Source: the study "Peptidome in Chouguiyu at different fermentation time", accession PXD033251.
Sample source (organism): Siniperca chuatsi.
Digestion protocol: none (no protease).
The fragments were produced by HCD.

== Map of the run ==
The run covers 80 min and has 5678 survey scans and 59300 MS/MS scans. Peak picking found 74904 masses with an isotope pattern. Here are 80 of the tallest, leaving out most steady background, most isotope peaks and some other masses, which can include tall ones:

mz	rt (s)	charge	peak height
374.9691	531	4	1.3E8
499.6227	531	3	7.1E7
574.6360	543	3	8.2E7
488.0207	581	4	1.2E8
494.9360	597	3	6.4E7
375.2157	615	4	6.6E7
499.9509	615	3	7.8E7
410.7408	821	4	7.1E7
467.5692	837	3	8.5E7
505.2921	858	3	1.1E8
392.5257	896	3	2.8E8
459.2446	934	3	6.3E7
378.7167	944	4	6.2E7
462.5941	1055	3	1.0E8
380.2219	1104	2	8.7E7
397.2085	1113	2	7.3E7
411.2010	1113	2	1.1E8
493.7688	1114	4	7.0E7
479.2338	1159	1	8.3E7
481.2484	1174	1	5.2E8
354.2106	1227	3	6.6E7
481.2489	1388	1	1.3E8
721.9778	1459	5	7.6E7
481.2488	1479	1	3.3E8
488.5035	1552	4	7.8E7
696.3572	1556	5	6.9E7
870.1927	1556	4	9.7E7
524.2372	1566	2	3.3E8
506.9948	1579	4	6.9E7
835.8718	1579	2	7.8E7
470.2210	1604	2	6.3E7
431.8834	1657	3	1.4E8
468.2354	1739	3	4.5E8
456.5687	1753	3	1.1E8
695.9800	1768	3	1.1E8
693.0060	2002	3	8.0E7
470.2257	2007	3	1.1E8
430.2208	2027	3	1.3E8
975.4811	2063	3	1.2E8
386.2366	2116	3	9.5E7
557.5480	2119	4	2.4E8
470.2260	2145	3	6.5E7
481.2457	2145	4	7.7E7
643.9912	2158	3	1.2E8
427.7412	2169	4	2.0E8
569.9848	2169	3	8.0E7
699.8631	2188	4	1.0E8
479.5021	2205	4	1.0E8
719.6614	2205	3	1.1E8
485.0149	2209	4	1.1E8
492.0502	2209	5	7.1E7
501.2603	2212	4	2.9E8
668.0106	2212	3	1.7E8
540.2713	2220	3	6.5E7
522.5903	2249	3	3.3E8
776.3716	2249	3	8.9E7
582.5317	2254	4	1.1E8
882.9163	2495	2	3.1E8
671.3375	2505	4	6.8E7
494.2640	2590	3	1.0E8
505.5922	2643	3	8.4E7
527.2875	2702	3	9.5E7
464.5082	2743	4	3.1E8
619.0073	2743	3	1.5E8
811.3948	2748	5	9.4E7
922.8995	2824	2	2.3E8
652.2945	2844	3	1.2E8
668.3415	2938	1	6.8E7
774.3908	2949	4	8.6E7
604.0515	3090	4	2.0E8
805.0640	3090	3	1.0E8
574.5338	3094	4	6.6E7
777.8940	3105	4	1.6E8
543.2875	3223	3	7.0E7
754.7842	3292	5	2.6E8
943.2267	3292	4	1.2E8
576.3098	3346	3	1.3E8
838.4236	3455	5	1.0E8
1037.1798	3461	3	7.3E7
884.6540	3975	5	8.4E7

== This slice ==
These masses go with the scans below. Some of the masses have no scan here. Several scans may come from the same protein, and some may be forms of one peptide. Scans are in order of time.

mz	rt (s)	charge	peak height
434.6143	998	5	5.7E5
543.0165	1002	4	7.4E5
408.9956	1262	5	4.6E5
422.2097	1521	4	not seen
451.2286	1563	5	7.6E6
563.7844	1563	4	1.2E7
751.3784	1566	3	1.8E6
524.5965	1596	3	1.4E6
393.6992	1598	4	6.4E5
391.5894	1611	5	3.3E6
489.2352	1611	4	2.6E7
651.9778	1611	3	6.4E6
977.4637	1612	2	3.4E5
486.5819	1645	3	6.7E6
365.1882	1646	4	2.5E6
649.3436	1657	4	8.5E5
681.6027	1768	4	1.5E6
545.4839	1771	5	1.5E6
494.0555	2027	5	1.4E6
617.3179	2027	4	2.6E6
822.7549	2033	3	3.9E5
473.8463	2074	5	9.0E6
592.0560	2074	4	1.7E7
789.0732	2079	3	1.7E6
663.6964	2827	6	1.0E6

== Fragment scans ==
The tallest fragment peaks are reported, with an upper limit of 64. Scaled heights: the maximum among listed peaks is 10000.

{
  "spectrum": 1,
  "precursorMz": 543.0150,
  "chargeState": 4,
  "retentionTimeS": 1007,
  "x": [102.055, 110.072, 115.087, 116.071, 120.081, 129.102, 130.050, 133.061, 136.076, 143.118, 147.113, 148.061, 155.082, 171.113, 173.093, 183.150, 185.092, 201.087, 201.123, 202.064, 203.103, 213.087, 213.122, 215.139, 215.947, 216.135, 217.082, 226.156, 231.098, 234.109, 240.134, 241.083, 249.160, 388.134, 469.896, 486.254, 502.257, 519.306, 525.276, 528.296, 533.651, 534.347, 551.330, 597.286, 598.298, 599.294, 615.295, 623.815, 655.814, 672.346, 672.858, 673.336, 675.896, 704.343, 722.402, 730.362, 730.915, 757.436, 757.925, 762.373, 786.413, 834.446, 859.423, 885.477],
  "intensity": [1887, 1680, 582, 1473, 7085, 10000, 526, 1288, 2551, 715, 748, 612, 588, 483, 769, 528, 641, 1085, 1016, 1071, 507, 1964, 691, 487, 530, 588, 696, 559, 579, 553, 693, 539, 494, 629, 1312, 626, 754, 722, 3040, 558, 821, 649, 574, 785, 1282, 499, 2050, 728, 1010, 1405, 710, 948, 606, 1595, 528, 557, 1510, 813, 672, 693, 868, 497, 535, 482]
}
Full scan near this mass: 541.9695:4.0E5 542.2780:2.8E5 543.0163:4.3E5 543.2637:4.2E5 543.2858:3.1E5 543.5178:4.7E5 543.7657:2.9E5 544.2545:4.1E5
Candidate: KVEEEFPDLSKHNNHM[+15.9949]AK (0.90)
Protein: creatine kinase (C7ASM1, Siniperca chuatsi)
Peak labels: 102.055: imm E, 110.072: imm H, 120.081: imm F, 129.102: y1-H2O, 147.113: y1, 201.123: y2-NH3, 388.134: int EEE, 469.896: y12³⁺, 486.254: b4, 597.286: b5-H2O, 598.298: y10²⁺, 615.295: b5, 623.815: y11-CH4SO²⁺, 655.814: y11²⁺, 672.346: y12-CH4SO²⁺, 704.343: y12²⁺, 762.373: b6, 859.423: b7

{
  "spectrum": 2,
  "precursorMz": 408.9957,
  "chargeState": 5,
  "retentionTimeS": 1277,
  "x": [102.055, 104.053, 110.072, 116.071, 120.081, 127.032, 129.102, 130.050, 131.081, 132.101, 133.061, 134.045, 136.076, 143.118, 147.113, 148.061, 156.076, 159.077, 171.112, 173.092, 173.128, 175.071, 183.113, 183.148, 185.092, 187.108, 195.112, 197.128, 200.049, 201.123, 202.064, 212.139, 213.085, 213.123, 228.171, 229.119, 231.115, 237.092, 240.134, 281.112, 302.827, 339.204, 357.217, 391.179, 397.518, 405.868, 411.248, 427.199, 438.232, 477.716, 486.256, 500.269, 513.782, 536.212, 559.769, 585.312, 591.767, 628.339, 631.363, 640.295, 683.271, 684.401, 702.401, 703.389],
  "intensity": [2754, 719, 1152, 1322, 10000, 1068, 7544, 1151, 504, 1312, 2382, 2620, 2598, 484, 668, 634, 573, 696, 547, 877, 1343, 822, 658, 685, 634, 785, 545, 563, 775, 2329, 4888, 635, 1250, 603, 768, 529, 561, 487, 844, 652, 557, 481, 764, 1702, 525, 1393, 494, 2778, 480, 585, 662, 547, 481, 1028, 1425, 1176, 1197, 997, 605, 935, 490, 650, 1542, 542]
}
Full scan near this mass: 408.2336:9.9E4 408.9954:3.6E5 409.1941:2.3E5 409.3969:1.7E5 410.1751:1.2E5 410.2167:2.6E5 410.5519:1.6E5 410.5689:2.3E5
Against scan 1, the neutral mass is about 128.09 Da lighter. Recurring here: scan 1's b4. Shifted by that mass, divided by the ion's charge: scan 1's y11²⁺ to 591.767 (y10²⁺ here), y12²⁺ to 640.295 (y11²⁺ here), y12³⁺ to 427.199 (y11³⁺ here).
Candidate: KVEEEFPDLSKHNNHM[+15.9949]A (0.90)
Protein: creatine kinase (C7ASM1, Siniperca chuatsi)
Peak labels: 102.055: imm E, 104.053: imm M, 110.072: imm H, 120.081: imm F, 173.092: y2-CH4SO, 228.171: b2, 237.092: y2, 339.204: b3-H2O, 357.217: b3, 427.199: y11³⁺, 477.716: y8²⁺, 486.256: b4, 559.769: y10-CH4SO²⁺, 591.767: y10²⁺, 640.295: y11²⁺

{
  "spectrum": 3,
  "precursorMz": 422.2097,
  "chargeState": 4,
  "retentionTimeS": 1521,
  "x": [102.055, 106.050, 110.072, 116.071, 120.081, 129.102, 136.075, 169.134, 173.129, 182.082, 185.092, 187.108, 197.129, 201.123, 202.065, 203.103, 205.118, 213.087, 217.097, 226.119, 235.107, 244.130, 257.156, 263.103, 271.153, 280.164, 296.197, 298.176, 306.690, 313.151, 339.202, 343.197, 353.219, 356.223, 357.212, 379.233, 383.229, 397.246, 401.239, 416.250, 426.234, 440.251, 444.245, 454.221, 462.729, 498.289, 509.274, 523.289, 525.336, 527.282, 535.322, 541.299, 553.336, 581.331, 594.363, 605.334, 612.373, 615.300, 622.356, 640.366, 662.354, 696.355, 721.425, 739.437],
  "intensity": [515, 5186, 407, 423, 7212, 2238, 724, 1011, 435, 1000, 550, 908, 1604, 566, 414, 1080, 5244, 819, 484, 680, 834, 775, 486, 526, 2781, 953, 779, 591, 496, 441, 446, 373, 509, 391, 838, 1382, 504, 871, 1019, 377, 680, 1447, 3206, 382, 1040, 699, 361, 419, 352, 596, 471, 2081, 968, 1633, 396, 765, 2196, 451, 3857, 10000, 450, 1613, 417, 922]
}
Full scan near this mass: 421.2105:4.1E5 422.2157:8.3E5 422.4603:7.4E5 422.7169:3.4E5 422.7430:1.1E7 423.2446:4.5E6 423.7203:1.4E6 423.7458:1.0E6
Candidate: KVEEEFPDLSKHNN (0.60)
Protein: creatine kinase (C7ASM1, Siniperca chuatsi), if the peptide is right
Peak labels: 102.055: imm E, 110.072: imm H, 120.081: imm F, 339.202: b3-H2O, 357.212: b3, 454.221: y8-NH3²⁺, 462.729: y8²⁺, 615.300: b5

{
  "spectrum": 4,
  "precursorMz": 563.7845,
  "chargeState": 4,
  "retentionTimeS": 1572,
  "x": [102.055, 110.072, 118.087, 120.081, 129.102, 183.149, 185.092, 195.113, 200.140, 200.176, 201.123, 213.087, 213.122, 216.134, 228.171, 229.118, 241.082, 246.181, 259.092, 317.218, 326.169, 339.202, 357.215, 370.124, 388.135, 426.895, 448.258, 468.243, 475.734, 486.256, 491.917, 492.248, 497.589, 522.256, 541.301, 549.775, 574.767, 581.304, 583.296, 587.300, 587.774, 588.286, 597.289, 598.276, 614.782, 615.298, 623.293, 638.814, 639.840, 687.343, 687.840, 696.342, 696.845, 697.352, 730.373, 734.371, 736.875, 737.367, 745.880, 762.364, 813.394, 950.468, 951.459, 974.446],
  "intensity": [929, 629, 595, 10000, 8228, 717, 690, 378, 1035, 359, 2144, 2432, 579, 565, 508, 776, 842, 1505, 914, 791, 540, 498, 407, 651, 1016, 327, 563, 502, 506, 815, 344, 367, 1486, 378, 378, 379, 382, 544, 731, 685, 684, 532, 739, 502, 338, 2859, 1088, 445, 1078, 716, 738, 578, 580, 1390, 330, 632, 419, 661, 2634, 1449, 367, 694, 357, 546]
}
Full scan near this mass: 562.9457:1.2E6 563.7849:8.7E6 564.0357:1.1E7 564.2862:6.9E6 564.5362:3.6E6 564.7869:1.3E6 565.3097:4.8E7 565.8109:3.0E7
Relative to scan 1, this peptide measures about 83.08 Da heavier. The peaks in common include that scan's b4, b5 and b6. Shifted by that mass, divided by the ion's charge: scan 1's y10²⁺ to 639.840 (y11²⁺ here), y11²⁺ to 697.352 (y12²⁺ here), y12²⁺ to 745.880 (y13²⁺ here), y12³⁺ to 497.589 (y13³⁺ here).
Candidate: KVEEEFPDLSKHNNHMAKV (0.99)
Protein: creatine kinase (C7ASM1, Siniperca chuatsi)
Peak labels: 102.055: imm E, 110.072: imm H, 118.087: y1, 120.081: imm F, 185.092: int PD-CO, 200.140: int AK, 200.176: a2, 201.123: int LS, 213.087: int PD, 216.134: int SK, 228.171: b2, 229.118: int VE, 241.082: int EE-H2O, 246.181: y2, 259.092: int EE, 317.218: y3, 326.169: int PDL, 339.202: b3-H2O, 357.215: b3, 370.124: int EEE-H2O, 388.135: int EEE, 426.895: y11³⁺, 448.258: y4, 468.243: b4-H2O, 475.734: y8²⁺, 486.256: b4, 497.589: y13³⁺, 541.301: int PDLSK, 583.296: y10²⁺, 587.300: a5, 597.289: b5-H2O, 598.276: b5-NH3, 615.298: b5, 639.840: y11²⁺, 697.352: y12²⁺, 734.371: a6, 736.875: y13-H2O²⁺, 737.367: y13-NH3²⁺, 745.880: y13²⁺, 762.364: b6, 950.468: y8, 974.446: b8

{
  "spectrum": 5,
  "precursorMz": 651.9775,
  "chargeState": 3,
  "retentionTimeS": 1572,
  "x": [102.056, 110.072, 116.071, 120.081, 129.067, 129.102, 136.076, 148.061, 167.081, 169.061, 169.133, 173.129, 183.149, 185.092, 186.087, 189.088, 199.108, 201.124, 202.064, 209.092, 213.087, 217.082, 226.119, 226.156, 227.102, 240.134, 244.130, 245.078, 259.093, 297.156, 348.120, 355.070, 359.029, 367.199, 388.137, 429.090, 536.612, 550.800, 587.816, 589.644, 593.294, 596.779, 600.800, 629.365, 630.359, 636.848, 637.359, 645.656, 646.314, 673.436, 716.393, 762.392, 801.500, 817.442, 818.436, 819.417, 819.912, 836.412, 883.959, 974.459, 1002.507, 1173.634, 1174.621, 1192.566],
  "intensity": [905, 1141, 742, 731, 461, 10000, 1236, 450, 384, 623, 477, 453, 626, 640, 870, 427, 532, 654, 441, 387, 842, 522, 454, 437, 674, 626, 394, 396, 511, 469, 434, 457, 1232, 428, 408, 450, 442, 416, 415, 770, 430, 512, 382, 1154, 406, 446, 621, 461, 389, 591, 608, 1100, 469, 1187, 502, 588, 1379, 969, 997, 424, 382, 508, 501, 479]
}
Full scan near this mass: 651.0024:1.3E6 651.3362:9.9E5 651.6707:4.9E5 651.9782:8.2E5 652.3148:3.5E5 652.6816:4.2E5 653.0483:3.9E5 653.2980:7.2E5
Candidate: KVEEEFPDLSKHNNHM (0.60)
Protein: creatine kinase (C7ASM1, Siniperca chuatsi), if the peptide is right
Peak labels: 102.056: imm E, 110.072: imm H, 120.081: imm F, 596.779: y10²⁺, 974.459: b8, 1192.566: y10

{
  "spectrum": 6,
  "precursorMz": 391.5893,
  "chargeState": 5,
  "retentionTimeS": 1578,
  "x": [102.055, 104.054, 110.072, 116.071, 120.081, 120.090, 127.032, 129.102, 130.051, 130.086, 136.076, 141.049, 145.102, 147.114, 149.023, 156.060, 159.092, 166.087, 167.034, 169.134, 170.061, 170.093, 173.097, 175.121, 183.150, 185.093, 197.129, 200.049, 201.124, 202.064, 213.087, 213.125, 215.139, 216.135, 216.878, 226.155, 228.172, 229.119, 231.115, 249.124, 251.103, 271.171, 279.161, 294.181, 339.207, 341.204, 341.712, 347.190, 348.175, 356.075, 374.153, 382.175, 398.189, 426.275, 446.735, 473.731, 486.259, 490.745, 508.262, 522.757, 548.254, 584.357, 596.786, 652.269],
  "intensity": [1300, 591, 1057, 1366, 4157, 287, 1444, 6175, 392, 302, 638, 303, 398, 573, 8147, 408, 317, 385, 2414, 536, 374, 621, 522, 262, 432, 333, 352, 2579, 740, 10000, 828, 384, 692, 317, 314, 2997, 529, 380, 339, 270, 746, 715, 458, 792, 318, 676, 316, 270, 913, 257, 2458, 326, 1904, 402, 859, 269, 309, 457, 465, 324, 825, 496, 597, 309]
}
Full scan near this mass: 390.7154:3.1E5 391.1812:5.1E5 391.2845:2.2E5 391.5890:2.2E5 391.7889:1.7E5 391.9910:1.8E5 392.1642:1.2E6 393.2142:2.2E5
Against scan 4, the neutral mass is about 298.20 Da lighter. Recurring here: that scan's b2 and b4. Shifted by that mass, divided by the ion's charge: scan 4's y8 to 652.269 (y5 here), y11²⁺ to 490.745 (y8²⁺ here), y12²⁺ to 548.254 (y9²⁺ here), y13²⁺ to 596.786 (y10²⁺ here), y13³⁺ to 398.189 (y10³⁺ here).
Candidate: KVEEEFPDLSKHNNHM (0.90)
Protein: creatine kinase (C7ASM1, Siniperca chuatsi)
Peak labels: 102.055: imm E, 104.054: imm M, 110.072: imm H, 120.081: imm F, 228.172: b2, 339.207: b3-H2O, 382.175: y6-NH3²⁺, 398.189: y10³⁺, 486.259: b4, 490.745: y8²⁺, 548.254: y9²⁺, 596.786: y10²⁺, 652.269: y5

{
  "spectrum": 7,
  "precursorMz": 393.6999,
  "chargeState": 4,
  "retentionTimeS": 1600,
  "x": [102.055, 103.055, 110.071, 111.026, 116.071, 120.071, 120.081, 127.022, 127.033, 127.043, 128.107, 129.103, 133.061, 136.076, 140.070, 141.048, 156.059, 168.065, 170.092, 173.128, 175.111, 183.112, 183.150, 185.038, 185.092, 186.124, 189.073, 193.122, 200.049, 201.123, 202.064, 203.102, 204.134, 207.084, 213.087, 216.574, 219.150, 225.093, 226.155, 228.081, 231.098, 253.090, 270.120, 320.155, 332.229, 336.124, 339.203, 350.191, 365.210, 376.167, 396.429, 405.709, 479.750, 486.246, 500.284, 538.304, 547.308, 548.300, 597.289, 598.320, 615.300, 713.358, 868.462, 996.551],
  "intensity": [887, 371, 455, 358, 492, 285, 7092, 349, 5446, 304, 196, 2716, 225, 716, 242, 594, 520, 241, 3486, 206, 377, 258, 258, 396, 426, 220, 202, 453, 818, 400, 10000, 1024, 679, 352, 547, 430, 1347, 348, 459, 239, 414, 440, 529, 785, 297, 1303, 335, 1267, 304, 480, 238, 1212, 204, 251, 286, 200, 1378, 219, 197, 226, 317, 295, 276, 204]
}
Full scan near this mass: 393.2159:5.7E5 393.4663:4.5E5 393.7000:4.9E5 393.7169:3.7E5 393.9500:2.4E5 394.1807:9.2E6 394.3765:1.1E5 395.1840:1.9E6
Candidate: KVEEEFPDLSKHN (0.99)
Protein: creatine kinase (C7ASM1, Siniperca chuatsi)
Peak labels: 102.055: imm E, 110.071: imm H, 120.081: imm F, 133.061: y1, 253.090: y2-NH3, 270.120: y2, 339.203: b3-H2O, 405.709: y7²⁺, 597.289: b5-H2O, 615.300: b5, 713.358: y6

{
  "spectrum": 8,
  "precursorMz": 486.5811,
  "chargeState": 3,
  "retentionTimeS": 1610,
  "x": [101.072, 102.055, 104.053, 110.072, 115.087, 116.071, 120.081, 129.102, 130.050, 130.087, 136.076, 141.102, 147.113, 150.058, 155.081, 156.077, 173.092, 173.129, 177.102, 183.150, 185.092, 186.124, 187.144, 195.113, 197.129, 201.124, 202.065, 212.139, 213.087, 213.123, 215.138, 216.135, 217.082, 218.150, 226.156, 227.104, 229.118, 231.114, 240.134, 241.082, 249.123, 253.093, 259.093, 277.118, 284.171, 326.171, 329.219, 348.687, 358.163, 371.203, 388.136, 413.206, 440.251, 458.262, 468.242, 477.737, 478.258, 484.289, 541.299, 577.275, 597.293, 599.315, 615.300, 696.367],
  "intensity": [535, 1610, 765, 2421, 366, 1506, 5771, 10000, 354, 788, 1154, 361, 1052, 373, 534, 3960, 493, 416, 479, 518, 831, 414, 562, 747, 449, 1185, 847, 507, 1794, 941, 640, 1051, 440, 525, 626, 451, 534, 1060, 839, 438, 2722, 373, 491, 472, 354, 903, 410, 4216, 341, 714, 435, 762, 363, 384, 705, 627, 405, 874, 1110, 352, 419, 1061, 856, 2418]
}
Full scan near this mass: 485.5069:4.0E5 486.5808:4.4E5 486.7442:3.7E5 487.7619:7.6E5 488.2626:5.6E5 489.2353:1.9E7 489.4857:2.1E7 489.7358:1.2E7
Compared with scan 7, this peptide measures about 114.05 Da lighter. The peaks in common include scan 7's b5. Shifted by that mass, divided by the ion's charge: that scan's y6 to 599.315 (y5 here), y7²⁺ to 348.687 (y6²⁺ here).
Candidate: KVEEEFPDLSKH (0.99)
Protein: creatine kinase (C7ASM1, Siniperca chuatsi)
Peak labels: 102.055: imm E, 110.072: imm H, 120.081: imm F, 156.077: y1, 177.102: y3-H2O²⁺, 284.171: y2, 326.171: int PDL, 329.219: a3, 348.687: y6²⁺, 358.163: int VEE, 371.203: y3, 388.136: int EEE, 413.206: int PDLS, 468.242: b4-H2O, 477.737: y8-H2O²⁺, 484.289: y4, 541.299: int PDLSK, 597.293: b5-H2O, 599.315: y5, 615.300: b5, 696.367: y6

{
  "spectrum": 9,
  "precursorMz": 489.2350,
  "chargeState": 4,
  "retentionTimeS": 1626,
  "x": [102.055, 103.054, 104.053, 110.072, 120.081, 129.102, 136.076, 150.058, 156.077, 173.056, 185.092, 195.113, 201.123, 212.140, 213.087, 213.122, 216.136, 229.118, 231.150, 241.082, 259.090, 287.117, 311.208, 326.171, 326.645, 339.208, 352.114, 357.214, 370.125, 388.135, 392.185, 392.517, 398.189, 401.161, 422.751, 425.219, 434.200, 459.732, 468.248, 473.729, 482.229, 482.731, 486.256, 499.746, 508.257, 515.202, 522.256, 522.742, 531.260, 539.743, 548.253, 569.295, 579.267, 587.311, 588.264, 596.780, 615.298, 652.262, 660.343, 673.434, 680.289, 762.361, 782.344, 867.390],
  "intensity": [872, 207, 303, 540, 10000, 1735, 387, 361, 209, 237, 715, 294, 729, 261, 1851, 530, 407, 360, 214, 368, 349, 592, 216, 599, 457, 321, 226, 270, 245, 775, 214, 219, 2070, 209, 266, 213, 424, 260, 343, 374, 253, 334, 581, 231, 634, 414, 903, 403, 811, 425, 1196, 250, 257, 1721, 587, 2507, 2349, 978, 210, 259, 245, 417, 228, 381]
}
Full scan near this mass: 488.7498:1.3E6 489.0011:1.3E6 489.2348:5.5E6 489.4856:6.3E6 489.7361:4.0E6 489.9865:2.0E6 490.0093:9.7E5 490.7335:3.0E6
The same neutral mass as scan 6, at another charge. Recurring here: that scan's b4, y5, y9²⁺, y10²⁺ and y10³⁺.
Candidate: KVEEEFPDLSKHNNHM (0.99)
Protein: creatine kinase (C7ASM1, Siniperca chuatsi)
Peak labels: 102.055: imm E, 104.053: imm M, 110.072: imm H, 120.081: imm F, 150.058: y1, 185.092: int PD-CO, 201.123: int LS, 213.087: int PD, 216.136: int SK, 229.118: int VE, 241.082: int EE-H2O, 259.090: int EE, 287.117: y2, 326.171: int PDL, 357.214: b3, 370.125: int EEE-H2O, 388.135: int EEE, 398.189: y10³⁺, 401.161: y3, 434.200: y7²⁺, 468.248: b4-H2O, 482.229: y8-NH3²⁺, 486.256: b4, 515.202: y4, 539.743: y9-NH3²⁺, 548.253: y9²⁺, 579.267: b10-NH3²⁺, 588.264: y10-NH3²⁺, 596.780: y10²⁺, 615.298: b5, 652.262: y5, 762.361: b6, 867.390: y7

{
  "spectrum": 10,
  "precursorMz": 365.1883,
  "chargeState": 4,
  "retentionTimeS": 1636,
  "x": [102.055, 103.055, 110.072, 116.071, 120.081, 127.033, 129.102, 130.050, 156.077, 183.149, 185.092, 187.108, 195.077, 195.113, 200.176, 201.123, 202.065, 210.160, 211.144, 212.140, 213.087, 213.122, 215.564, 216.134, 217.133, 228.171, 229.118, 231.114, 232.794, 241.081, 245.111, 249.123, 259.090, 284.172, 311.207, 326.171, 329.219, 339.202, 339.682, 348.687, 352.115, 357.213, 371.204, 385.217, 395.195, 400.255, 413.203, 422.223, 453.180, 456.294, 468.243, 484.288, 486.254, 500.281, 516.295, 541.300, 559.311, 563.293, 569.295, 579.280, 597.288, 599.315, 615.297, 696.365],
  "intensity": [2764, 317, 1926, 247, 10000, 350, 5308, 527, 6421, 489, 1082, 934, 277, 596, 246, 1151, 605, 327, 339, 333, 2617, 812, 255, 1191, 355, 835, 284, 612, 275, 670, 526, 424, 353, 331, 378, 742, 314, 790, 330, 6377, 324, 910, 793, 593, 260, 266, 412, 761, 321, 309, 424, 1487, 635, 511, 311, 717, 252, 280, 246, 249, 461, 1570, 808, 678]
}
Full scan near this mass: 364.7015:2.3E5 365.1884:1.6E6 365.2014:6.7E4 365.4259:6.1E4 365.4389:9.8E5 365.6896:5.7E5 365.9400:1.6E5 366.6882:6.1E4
Same neutral mass as scan 8, in a different charge state and at about the same time. The peaks in common include scan 8's b5, y1, y2, y3, y4, y5, y6 and y6²⁺.
Candidate: KVEEEFPDLSKH (0.99)
Protein: creatine kinase (C7ASM1, Siniperca chuatsi)
Peak labels: 102.055: imm E, 110.072: imm H, 120.081: imm F, 156.077: y1, 185.092: int PD-CO, 200.176: a2, 201.123: int LS, 210.160: b2-H2O, 211.144: b2-NH3, 213.087: int PD, 216.134: int SK, 228.171: b2, 229.118: int VE, 232.794: y6³⁺, 284.172: y2, 326.171: int PDL, 329.219: a3, 339.202: b3-H2O, 339.682: y6-H2O²⁺, 348.687: y6²⁺, 357.213: b3, 371.204: y3, 413.203: int PDLS, 422.223: y7²⁺, 468.243: b4-H2O, 484.288: y4, 486.254: b4, 541.300: int PDLSK, 597.288: b5-H2O, 599.315: y5, 615.297: b5, 696.365: y6

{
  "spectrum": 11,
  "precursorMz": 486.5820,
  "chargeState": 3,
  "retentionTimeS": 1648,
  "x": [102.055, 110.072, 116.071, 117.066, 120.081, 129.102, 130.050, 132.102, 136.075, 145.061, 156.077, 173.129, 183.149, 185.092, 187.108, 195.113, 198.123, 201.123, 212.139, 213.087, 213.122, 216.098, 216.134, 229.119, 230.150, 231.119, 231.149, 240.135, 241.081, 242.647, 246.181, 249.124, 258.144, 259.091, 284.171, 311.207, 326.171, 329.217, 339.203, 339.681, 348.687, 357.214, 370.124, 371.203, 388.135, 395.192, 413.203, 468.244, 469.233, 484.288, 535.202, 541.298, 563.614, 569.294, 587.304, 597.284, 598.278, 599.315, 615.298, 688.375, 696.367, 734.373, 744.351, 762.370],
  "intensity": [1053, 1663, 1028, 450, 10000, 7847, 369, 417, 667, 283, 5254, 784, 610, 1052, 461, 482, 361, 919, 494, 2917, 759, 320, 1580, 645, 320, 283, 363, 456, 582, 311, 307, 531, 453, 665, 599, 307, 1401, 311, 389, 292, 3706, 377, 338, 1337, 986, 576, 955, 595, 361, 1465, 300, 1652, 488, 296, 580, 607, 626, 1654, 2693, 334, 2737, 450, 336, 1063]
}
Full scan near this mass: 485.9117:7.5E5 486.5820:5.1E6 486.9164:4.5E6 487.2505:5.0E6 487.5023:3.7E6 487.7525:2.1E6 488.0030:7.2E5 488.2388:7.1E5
The same neutral mass as scan 10, in a different charge state and at about the same time. The peaks in common include scan 10's b5, y1, y2, y3, y4, y5, y6 and y6²⁺.
Candidate: KVEEEFPDLSKH (0.98)
Protein: creatine kinase (C7ASM1, Siniperca chuatsi)
Peak labels: 102.055: imm E, 110.072: imm H, 120.081: imm F, 156.077: y1, 173.129: int LS-CO, 185.092: int PD-CO, 198.123: int SK-H2O, 201.123: int LS, 213.087: int PD, 216.134: int SK, 229.119: int VE, 241.081: int EE-H2O, 242.647: y4²⁺, 259.091: int EE, 284.171: y2, 326.171: int PDL, 329.217: a3, 339.203: b3-H2O, 339.681: y6-H2O²⁺, 348.687: y6²⁺, 357.214: b3, 370.124: int EEE-H2O, 371.203: y3, 388.135: int EEE, 413.203: int PDLS, 468.244: b4-H2O, 469.233: b4-NH3, 484.288: y4, 535.202: int EEEF, 541.298: int PDLSK, 587.304: a5, 597.284: b5-H2O, 598.278: b5-NH3, 599.315: y5, 615.298: b5, 696.367: y6, 734.373: a6, 744.351: b6-H2O, 762.370: b6

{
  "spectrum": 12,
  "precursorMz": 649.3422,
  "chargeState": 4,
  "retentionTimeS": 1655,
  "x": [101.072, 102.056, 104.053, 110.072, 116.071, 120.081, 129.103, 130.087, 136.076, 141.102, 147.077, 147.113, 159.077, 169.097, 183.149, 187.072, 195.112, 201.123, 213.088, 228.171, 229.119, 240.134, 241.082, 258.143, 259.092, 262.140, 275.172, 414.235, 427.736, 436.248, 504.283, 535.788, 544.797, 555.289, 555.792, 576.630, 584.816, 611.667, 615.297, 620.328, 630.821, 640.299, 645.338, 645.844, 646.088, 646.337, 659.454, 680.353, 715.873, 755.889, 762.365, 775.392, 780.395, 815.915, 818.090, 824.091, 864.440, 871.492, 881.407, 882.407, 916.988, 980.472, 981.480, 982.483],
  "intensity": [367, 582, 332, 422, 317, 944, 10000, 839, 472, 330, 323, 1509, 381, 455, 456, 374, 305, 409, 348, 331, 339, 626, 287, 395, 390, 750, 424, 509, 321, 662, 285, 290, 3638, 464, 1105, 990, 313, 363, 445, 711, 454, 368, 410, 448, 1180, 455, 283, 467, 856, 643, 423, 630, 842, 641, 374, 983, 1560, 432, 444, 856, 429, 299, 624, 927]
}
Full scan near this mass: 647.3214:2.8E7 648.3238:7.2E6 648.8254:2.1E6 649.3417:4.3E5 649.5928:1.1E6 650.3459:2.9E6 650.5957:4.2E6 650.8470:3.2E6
Compared with scan 4, the neutral mass is about 342.23 Da heavier. The peaks in common include scan 4's b2, b5 and b6. Moved by the same mass, divided by the ion's charge: that scan's y3 to 659.454 (y6 here), y13²⁺ to 916.988 (y16²⁺ here), y13³⁺ to 611.667 (y16³⁺ here).
Candidate: KVEEEFPDLSKHNNHMAKVLTK (0.60)
Protein: creatine kinase (C7ASM1, Siniperca chuatsi), if the peptide is right
Peak labels: 102.056: imm E, 104.053: imm M, 110.072: imm H, 116.071: y2-NH3²⁺, 120.081: imm F, 129.103: y1-H2O, 130.087: y1-NH3, 147.113: y1, 228.171: b2, 611.667: y16³⁺, 615.297: b5, 659.454: y6, 762.365: b6, 916.988: y16²⁺

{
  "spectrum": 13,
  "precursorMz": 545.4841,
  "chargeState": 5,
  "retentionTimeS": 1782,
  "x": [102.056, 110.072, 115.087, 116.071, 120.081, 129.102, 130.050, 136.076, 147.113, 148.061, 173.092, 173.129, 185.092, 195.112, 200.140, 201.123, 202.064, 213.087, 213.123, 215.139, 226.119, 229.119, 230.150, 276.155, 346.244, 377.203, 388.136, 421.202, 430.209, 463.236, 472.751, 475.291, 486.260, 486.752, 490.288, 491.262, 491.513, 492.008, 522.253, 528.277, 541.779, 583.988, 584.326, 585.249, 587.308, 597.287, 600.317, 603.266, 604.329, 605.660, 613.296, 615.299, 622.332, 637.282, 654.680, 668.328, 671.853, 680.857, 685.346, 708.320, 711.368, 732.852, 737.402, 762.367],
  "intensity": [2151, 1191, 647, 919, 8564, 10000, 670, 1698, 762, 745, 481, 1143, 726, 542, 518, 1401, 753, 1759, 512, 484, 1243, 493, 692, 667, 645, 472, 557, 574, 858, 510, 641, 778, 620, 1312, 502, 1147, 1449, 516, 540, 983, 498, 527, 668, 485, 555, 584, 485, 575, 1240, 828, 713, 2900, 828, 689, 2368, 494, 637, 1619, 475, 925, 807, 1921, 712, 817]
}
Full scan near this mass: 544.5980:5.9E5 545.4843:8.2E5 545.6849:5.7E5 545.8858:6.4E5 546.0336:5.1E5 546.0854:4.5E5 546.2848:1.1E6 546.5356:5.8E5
Against scan 4, this peptide measures about 471.28 Da heavier. Recurring here: scan 4's b4, b5 and b6. Shifted by that mass, divided by the ion's charge: that scan's y8²⁺ to 711.368 (y12²⁺ here), y11³⁺ to 583.988 (y15³⁺ here), y13³⁺ to 654.680 (y17³⁺ here).
Candidate: KVEEEFPDLSKHNNHMAKVLTKE (0.90)
Protein: creatine kinase (C7ASM1, Siniperca chuatsi)
Peak labels: 102.056: imm E, 110.072: imm H, 120.081: imm F, 130.050: y1-H2O, 148.061: y1, 276.155: y2, 377.203: y3, 388.136: int EEE, 430.209: b7²⁺, 486.260: b4, 490.288: y4, 583.988: y15³⁺, 584.326: y15³⁺ 13C, 587.308: a5, 597.287: b5-H2O, 615.299: b5, 622.332: y16³⁺, 654.680: y17³⁺, 711.368: y12²⁺, 762.367: b6
Probable co-eluting peptide: KYETDAIQRTEELEEAKK, charge 4, m/z 546.03; its peaks: 147.113: y1, 346.244: y3, 475.291: y4, 522.253: b4, 604.329: y5, 637.282: b5, 708.320: b6

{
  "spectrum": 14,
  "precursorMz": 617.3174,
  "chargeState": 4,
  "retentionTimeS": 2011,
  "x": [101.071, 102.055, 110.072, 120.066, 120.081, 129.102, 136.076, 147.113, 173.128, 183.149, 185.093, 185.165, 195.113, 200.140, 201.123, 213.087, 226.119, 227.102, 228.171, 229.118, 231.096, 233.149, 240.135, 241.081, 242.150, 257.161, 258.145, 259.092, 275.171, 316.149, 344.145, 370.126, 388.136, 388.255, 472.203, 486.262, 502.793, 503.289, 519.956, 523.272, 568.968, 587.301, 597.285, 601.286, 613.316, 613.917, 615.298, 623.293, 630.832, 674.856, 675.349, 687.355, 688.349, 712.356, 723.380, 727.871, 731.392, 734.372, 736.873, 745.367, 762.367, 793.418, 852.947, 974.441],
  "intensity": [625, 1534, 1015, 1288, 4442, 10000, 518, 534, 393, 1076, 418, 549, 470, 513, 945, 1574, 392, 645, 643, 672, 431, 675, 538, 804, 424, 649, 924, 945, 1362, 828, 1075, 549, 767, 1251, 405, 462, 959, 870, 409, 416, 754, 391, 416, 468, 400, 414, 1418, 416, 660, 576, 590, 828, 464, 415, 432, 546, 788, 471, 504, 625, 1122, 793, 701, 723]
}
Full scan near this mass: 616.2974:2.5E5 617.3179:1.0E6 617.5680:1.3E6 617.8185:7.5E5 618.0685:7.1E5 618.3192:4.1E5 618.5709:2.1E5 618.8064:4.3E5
Against scan 4, the neutral mass is about 214.13 Da heavier. Recurring here: scan 4's b2, b4, b5, b6 and b8. Shifted by that mass, divided by the ion's charge: that scan's y13²⁺ to 852.947 (y15²⁺ here), y13³⁺ to 568.968 (y15³⁺ here).
Candidate: KVEEEFPDLSKHNNHMAKVLT (0.90)
Protein: creatine kinase (C7ASM1, Siniperca chuatsi)
Peak labels: 102.055: y1-H2O, 110.072: imm H, 120.066: y1, 120.081: imm F, 228.171: b2, 233.149: y2, 316.149: int DLS, 370.126: int EEE-H2O, 388.136: int EEE, 486.262: b4, 568.968: y15³⁺, 587.301: a5, 597.285: b5-H2O, 615.298: b5, 712.356: b18³⁺, 734.372: a6, 745.367: b19³⁺, 762.367: b6, 852.947: y15²⁺, 974.441: b8

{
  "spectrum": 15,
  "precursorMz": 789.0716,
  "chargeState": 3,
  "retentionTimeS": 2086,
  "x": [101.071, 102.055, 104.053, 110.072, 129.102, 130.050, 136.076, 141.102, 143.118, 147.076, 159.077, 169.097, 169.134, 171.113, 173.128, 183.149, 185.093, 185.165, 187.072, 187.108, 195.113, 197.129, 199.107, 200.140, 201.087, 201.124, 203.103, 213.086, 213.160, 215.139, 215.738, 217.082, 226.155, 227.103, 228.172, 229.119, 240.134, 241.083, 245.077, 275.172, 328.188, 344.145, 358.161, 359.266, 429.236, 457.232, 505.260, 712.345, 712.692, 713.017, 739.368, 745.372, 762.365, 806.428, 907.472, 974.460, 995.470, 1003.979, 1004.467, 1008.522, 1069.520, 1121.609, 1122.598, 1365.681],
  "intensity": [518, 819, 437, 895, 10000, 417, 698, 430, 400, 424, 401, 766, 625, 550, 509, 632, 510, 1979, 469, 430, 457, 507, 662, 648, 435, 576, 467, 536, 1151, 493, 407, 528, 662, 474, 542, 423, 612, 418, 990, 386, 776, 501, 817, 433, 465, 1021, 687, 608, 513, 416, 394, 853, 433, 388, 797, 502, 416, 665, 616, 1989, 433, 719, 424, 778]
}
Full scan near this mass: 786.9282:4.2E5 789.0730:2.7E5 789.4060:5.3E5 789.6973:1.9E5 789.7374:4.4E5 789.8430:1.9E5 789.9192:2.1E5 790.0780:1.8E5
Against scan 14, the neutral mass is about 101.05 Da lighter. Recurring here: scan 14's b2, b6 and b8.
Candidate: KVEEEFPDLSKHNNHMAKVL (0.60)
Protein: creatine kinase (C7ASM1, Siniperca chuatsi), if the peptide is right
Peak labels: 102.055: imm E, 104.053: imm M, 110.072: imm H, 213.160: y2-H2O, 228.172: b2, 359.266: y3, 745.372: y13-NH3²⁺, 762.365: b6, 974.460: b8, 995.470: b17-NH3²⁺, 1003.979: b17²⁺, 1069.520: y18²⁺

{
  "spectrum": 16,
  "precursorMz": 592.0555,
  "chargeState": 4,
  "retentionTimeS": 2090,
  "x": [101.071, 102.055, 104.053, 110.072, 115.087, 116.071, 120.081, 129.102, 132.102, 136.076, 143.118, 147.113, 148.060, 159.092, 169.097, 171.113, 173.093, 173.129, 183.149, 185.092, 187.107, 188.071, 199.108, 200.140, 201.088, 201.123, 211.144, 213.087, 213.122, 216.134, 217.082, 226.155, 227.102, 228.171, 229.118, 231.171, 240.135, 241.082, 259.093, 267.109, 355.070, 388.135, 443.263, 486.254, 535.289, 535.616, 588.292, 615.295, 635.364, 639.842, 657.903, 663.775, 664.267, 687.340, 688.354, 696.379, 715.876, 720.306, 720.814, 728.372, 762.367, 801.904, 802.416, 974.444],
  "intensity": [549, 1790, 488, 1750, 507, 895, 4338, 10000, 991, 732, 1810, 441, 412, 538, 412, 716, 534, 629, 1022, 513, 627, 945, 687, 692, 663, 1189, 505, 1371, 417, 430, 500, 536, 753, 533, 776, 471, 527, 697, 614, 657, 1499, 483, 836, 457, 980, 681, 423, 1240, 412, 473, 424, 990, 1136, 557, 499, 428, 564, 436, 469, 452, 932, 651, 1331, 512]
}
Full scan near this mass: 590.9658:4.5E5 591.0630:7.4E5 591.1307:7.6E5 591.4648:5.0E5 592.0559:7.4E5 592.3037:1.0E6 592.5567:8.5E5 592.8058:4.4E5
Against scan 14, the neutral mass is about 101.05 Da lighter. The peaks in common include scan 14's b2, b4, b5, b6 and b8. Shifted by that mass, divided by the ion's charge: scan 14's y2 to 132.102 (y1 here), y15²⁺ to 802.416 (y14²⁺ here), y15³⁺ to 535.289 (y14³⁺ here).
Candidate: KVEEEFPDLSKHNNHMAKVL (0.90)
Protein: creatine kinase (C7ASM1, Siniperca chuatsi)
Peak labels: 102.055: imm E, 104.053: imm M, 110.072: imm H, 120.081: imm F, 132.102: y1, 211.144: b2-NH3, 228.171: b2, 231.171: y2, 388.135: int EEE, 486.254: b4, 535.289: y14³⁺, 615.295: b5, 639.842: y11²⁺, 696.379: y12²⁺, 762.367: b6, 802.416: y14²⁺, 974.444: b8

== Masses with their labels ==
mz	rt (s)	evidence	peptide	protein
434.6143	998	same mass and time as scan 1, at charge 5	KVEEEFPDLSKHNNHM[+15.9949]AK	creatine kinase (C7ASM1)
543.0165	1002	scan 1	KVEEEFPDLSKHNNHM[+15.9949]AK	creatine kinase (C7ASM1)
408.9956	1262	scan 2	KVEEEFPDLSKHNNHM[+15.9949]A	creatine kinase (C7ASM1)
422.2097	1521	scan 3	KVEEEFPDLSKHNN (uncertain)	creatine kinase (C7ASM1), if the peptide is right
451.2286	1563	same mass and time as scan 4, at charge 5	KVEEEFPDLSKHNNHMAKV	creatine kinase (C7ASM1)
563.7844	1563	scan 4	KVEEEFPDLSKHNNHMAKV	creatine kinase (C7ASM1)
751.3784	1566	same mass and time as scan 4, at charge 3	KVEEEFPDLSKHNNHMAKV	creatine kinase (C7ASM1)
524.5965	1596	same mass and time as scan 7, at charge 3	KVEEEFPDLSKHN	creatine kinase (C7ASM1)
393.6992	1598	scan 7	KVEEEFPDLSKHN	creatine kinase (C7ASM1)
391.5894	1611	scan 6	KVEEEFPDLSKHNNHM	creatine kinase (C7ASM1)
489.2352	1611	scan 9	KVEEEFPDLSKHNNHM	creatine kinase (C7ASM1)
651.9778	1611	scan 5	KVEEEFPDLSKHNNHM (uncertain)	creatine kinase (C7ASM1), if the peptide is right
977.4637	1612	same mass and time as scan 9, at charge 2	KVEEEFPDLSKHNNHM	creatine kinase (C7ASM1)
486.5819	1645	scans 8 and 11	KVEEEFPDLSKH	creatine kinase (C7ASM1)
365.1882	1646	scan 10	KVEEEFPDLSKH	creatine kinase (C7ASM1)
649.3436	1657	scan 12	KVEEEFPDLSKHNNHMAKVLTK (uncertain)	creatine kinase (C7ASM1), if the peptide is right
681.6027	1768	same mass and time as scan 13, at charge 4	KVEEEFPDLSKHNNHMAKVLTKE	creatine kinase (C7ASM1)
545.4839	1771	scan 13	KVEEEFPDLSKHNNHMAKVLTKE	creatine kinase (C7ASM1)
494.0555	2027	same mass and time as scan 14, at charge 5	KVEEEFPDLSKHNNHMAKVLT	creatine kinase (C7ASM1)
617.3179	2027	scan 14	KVEEEFPDLSKHNNHMAKVLT	creatine kinase (C7ASM1)
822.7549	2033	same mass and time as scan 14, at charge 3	KVEEEFPDLSKHNNHMAKVLT	creatine kinase (C7ASM1)
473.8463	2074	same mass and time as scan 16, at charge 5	KVEEEFPDLSKHNNHMAKVL	creatine kinase (C7ASM1)
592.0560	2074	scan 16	KVEEEFPDLSKHNNHMAKVL	creatine kinase (C7ASM1)
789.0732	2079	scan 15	KVEEEFPDLSKHNNHMAKVL (uncertain)	creatine kinase (C7ASM1), if the peptide is right
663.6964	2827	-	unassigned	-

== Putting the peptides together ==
- Scans 1, 2, 4, 6, 7, 8, 9, 10, 11, 13, 14 and 16: 9 peptides of creatine kinase (C7ASM1, Siniperca chuatsi). These scans cover residues 15-37 of its 381 residues. Scans 3, 5, 12 and 15 may belong here too.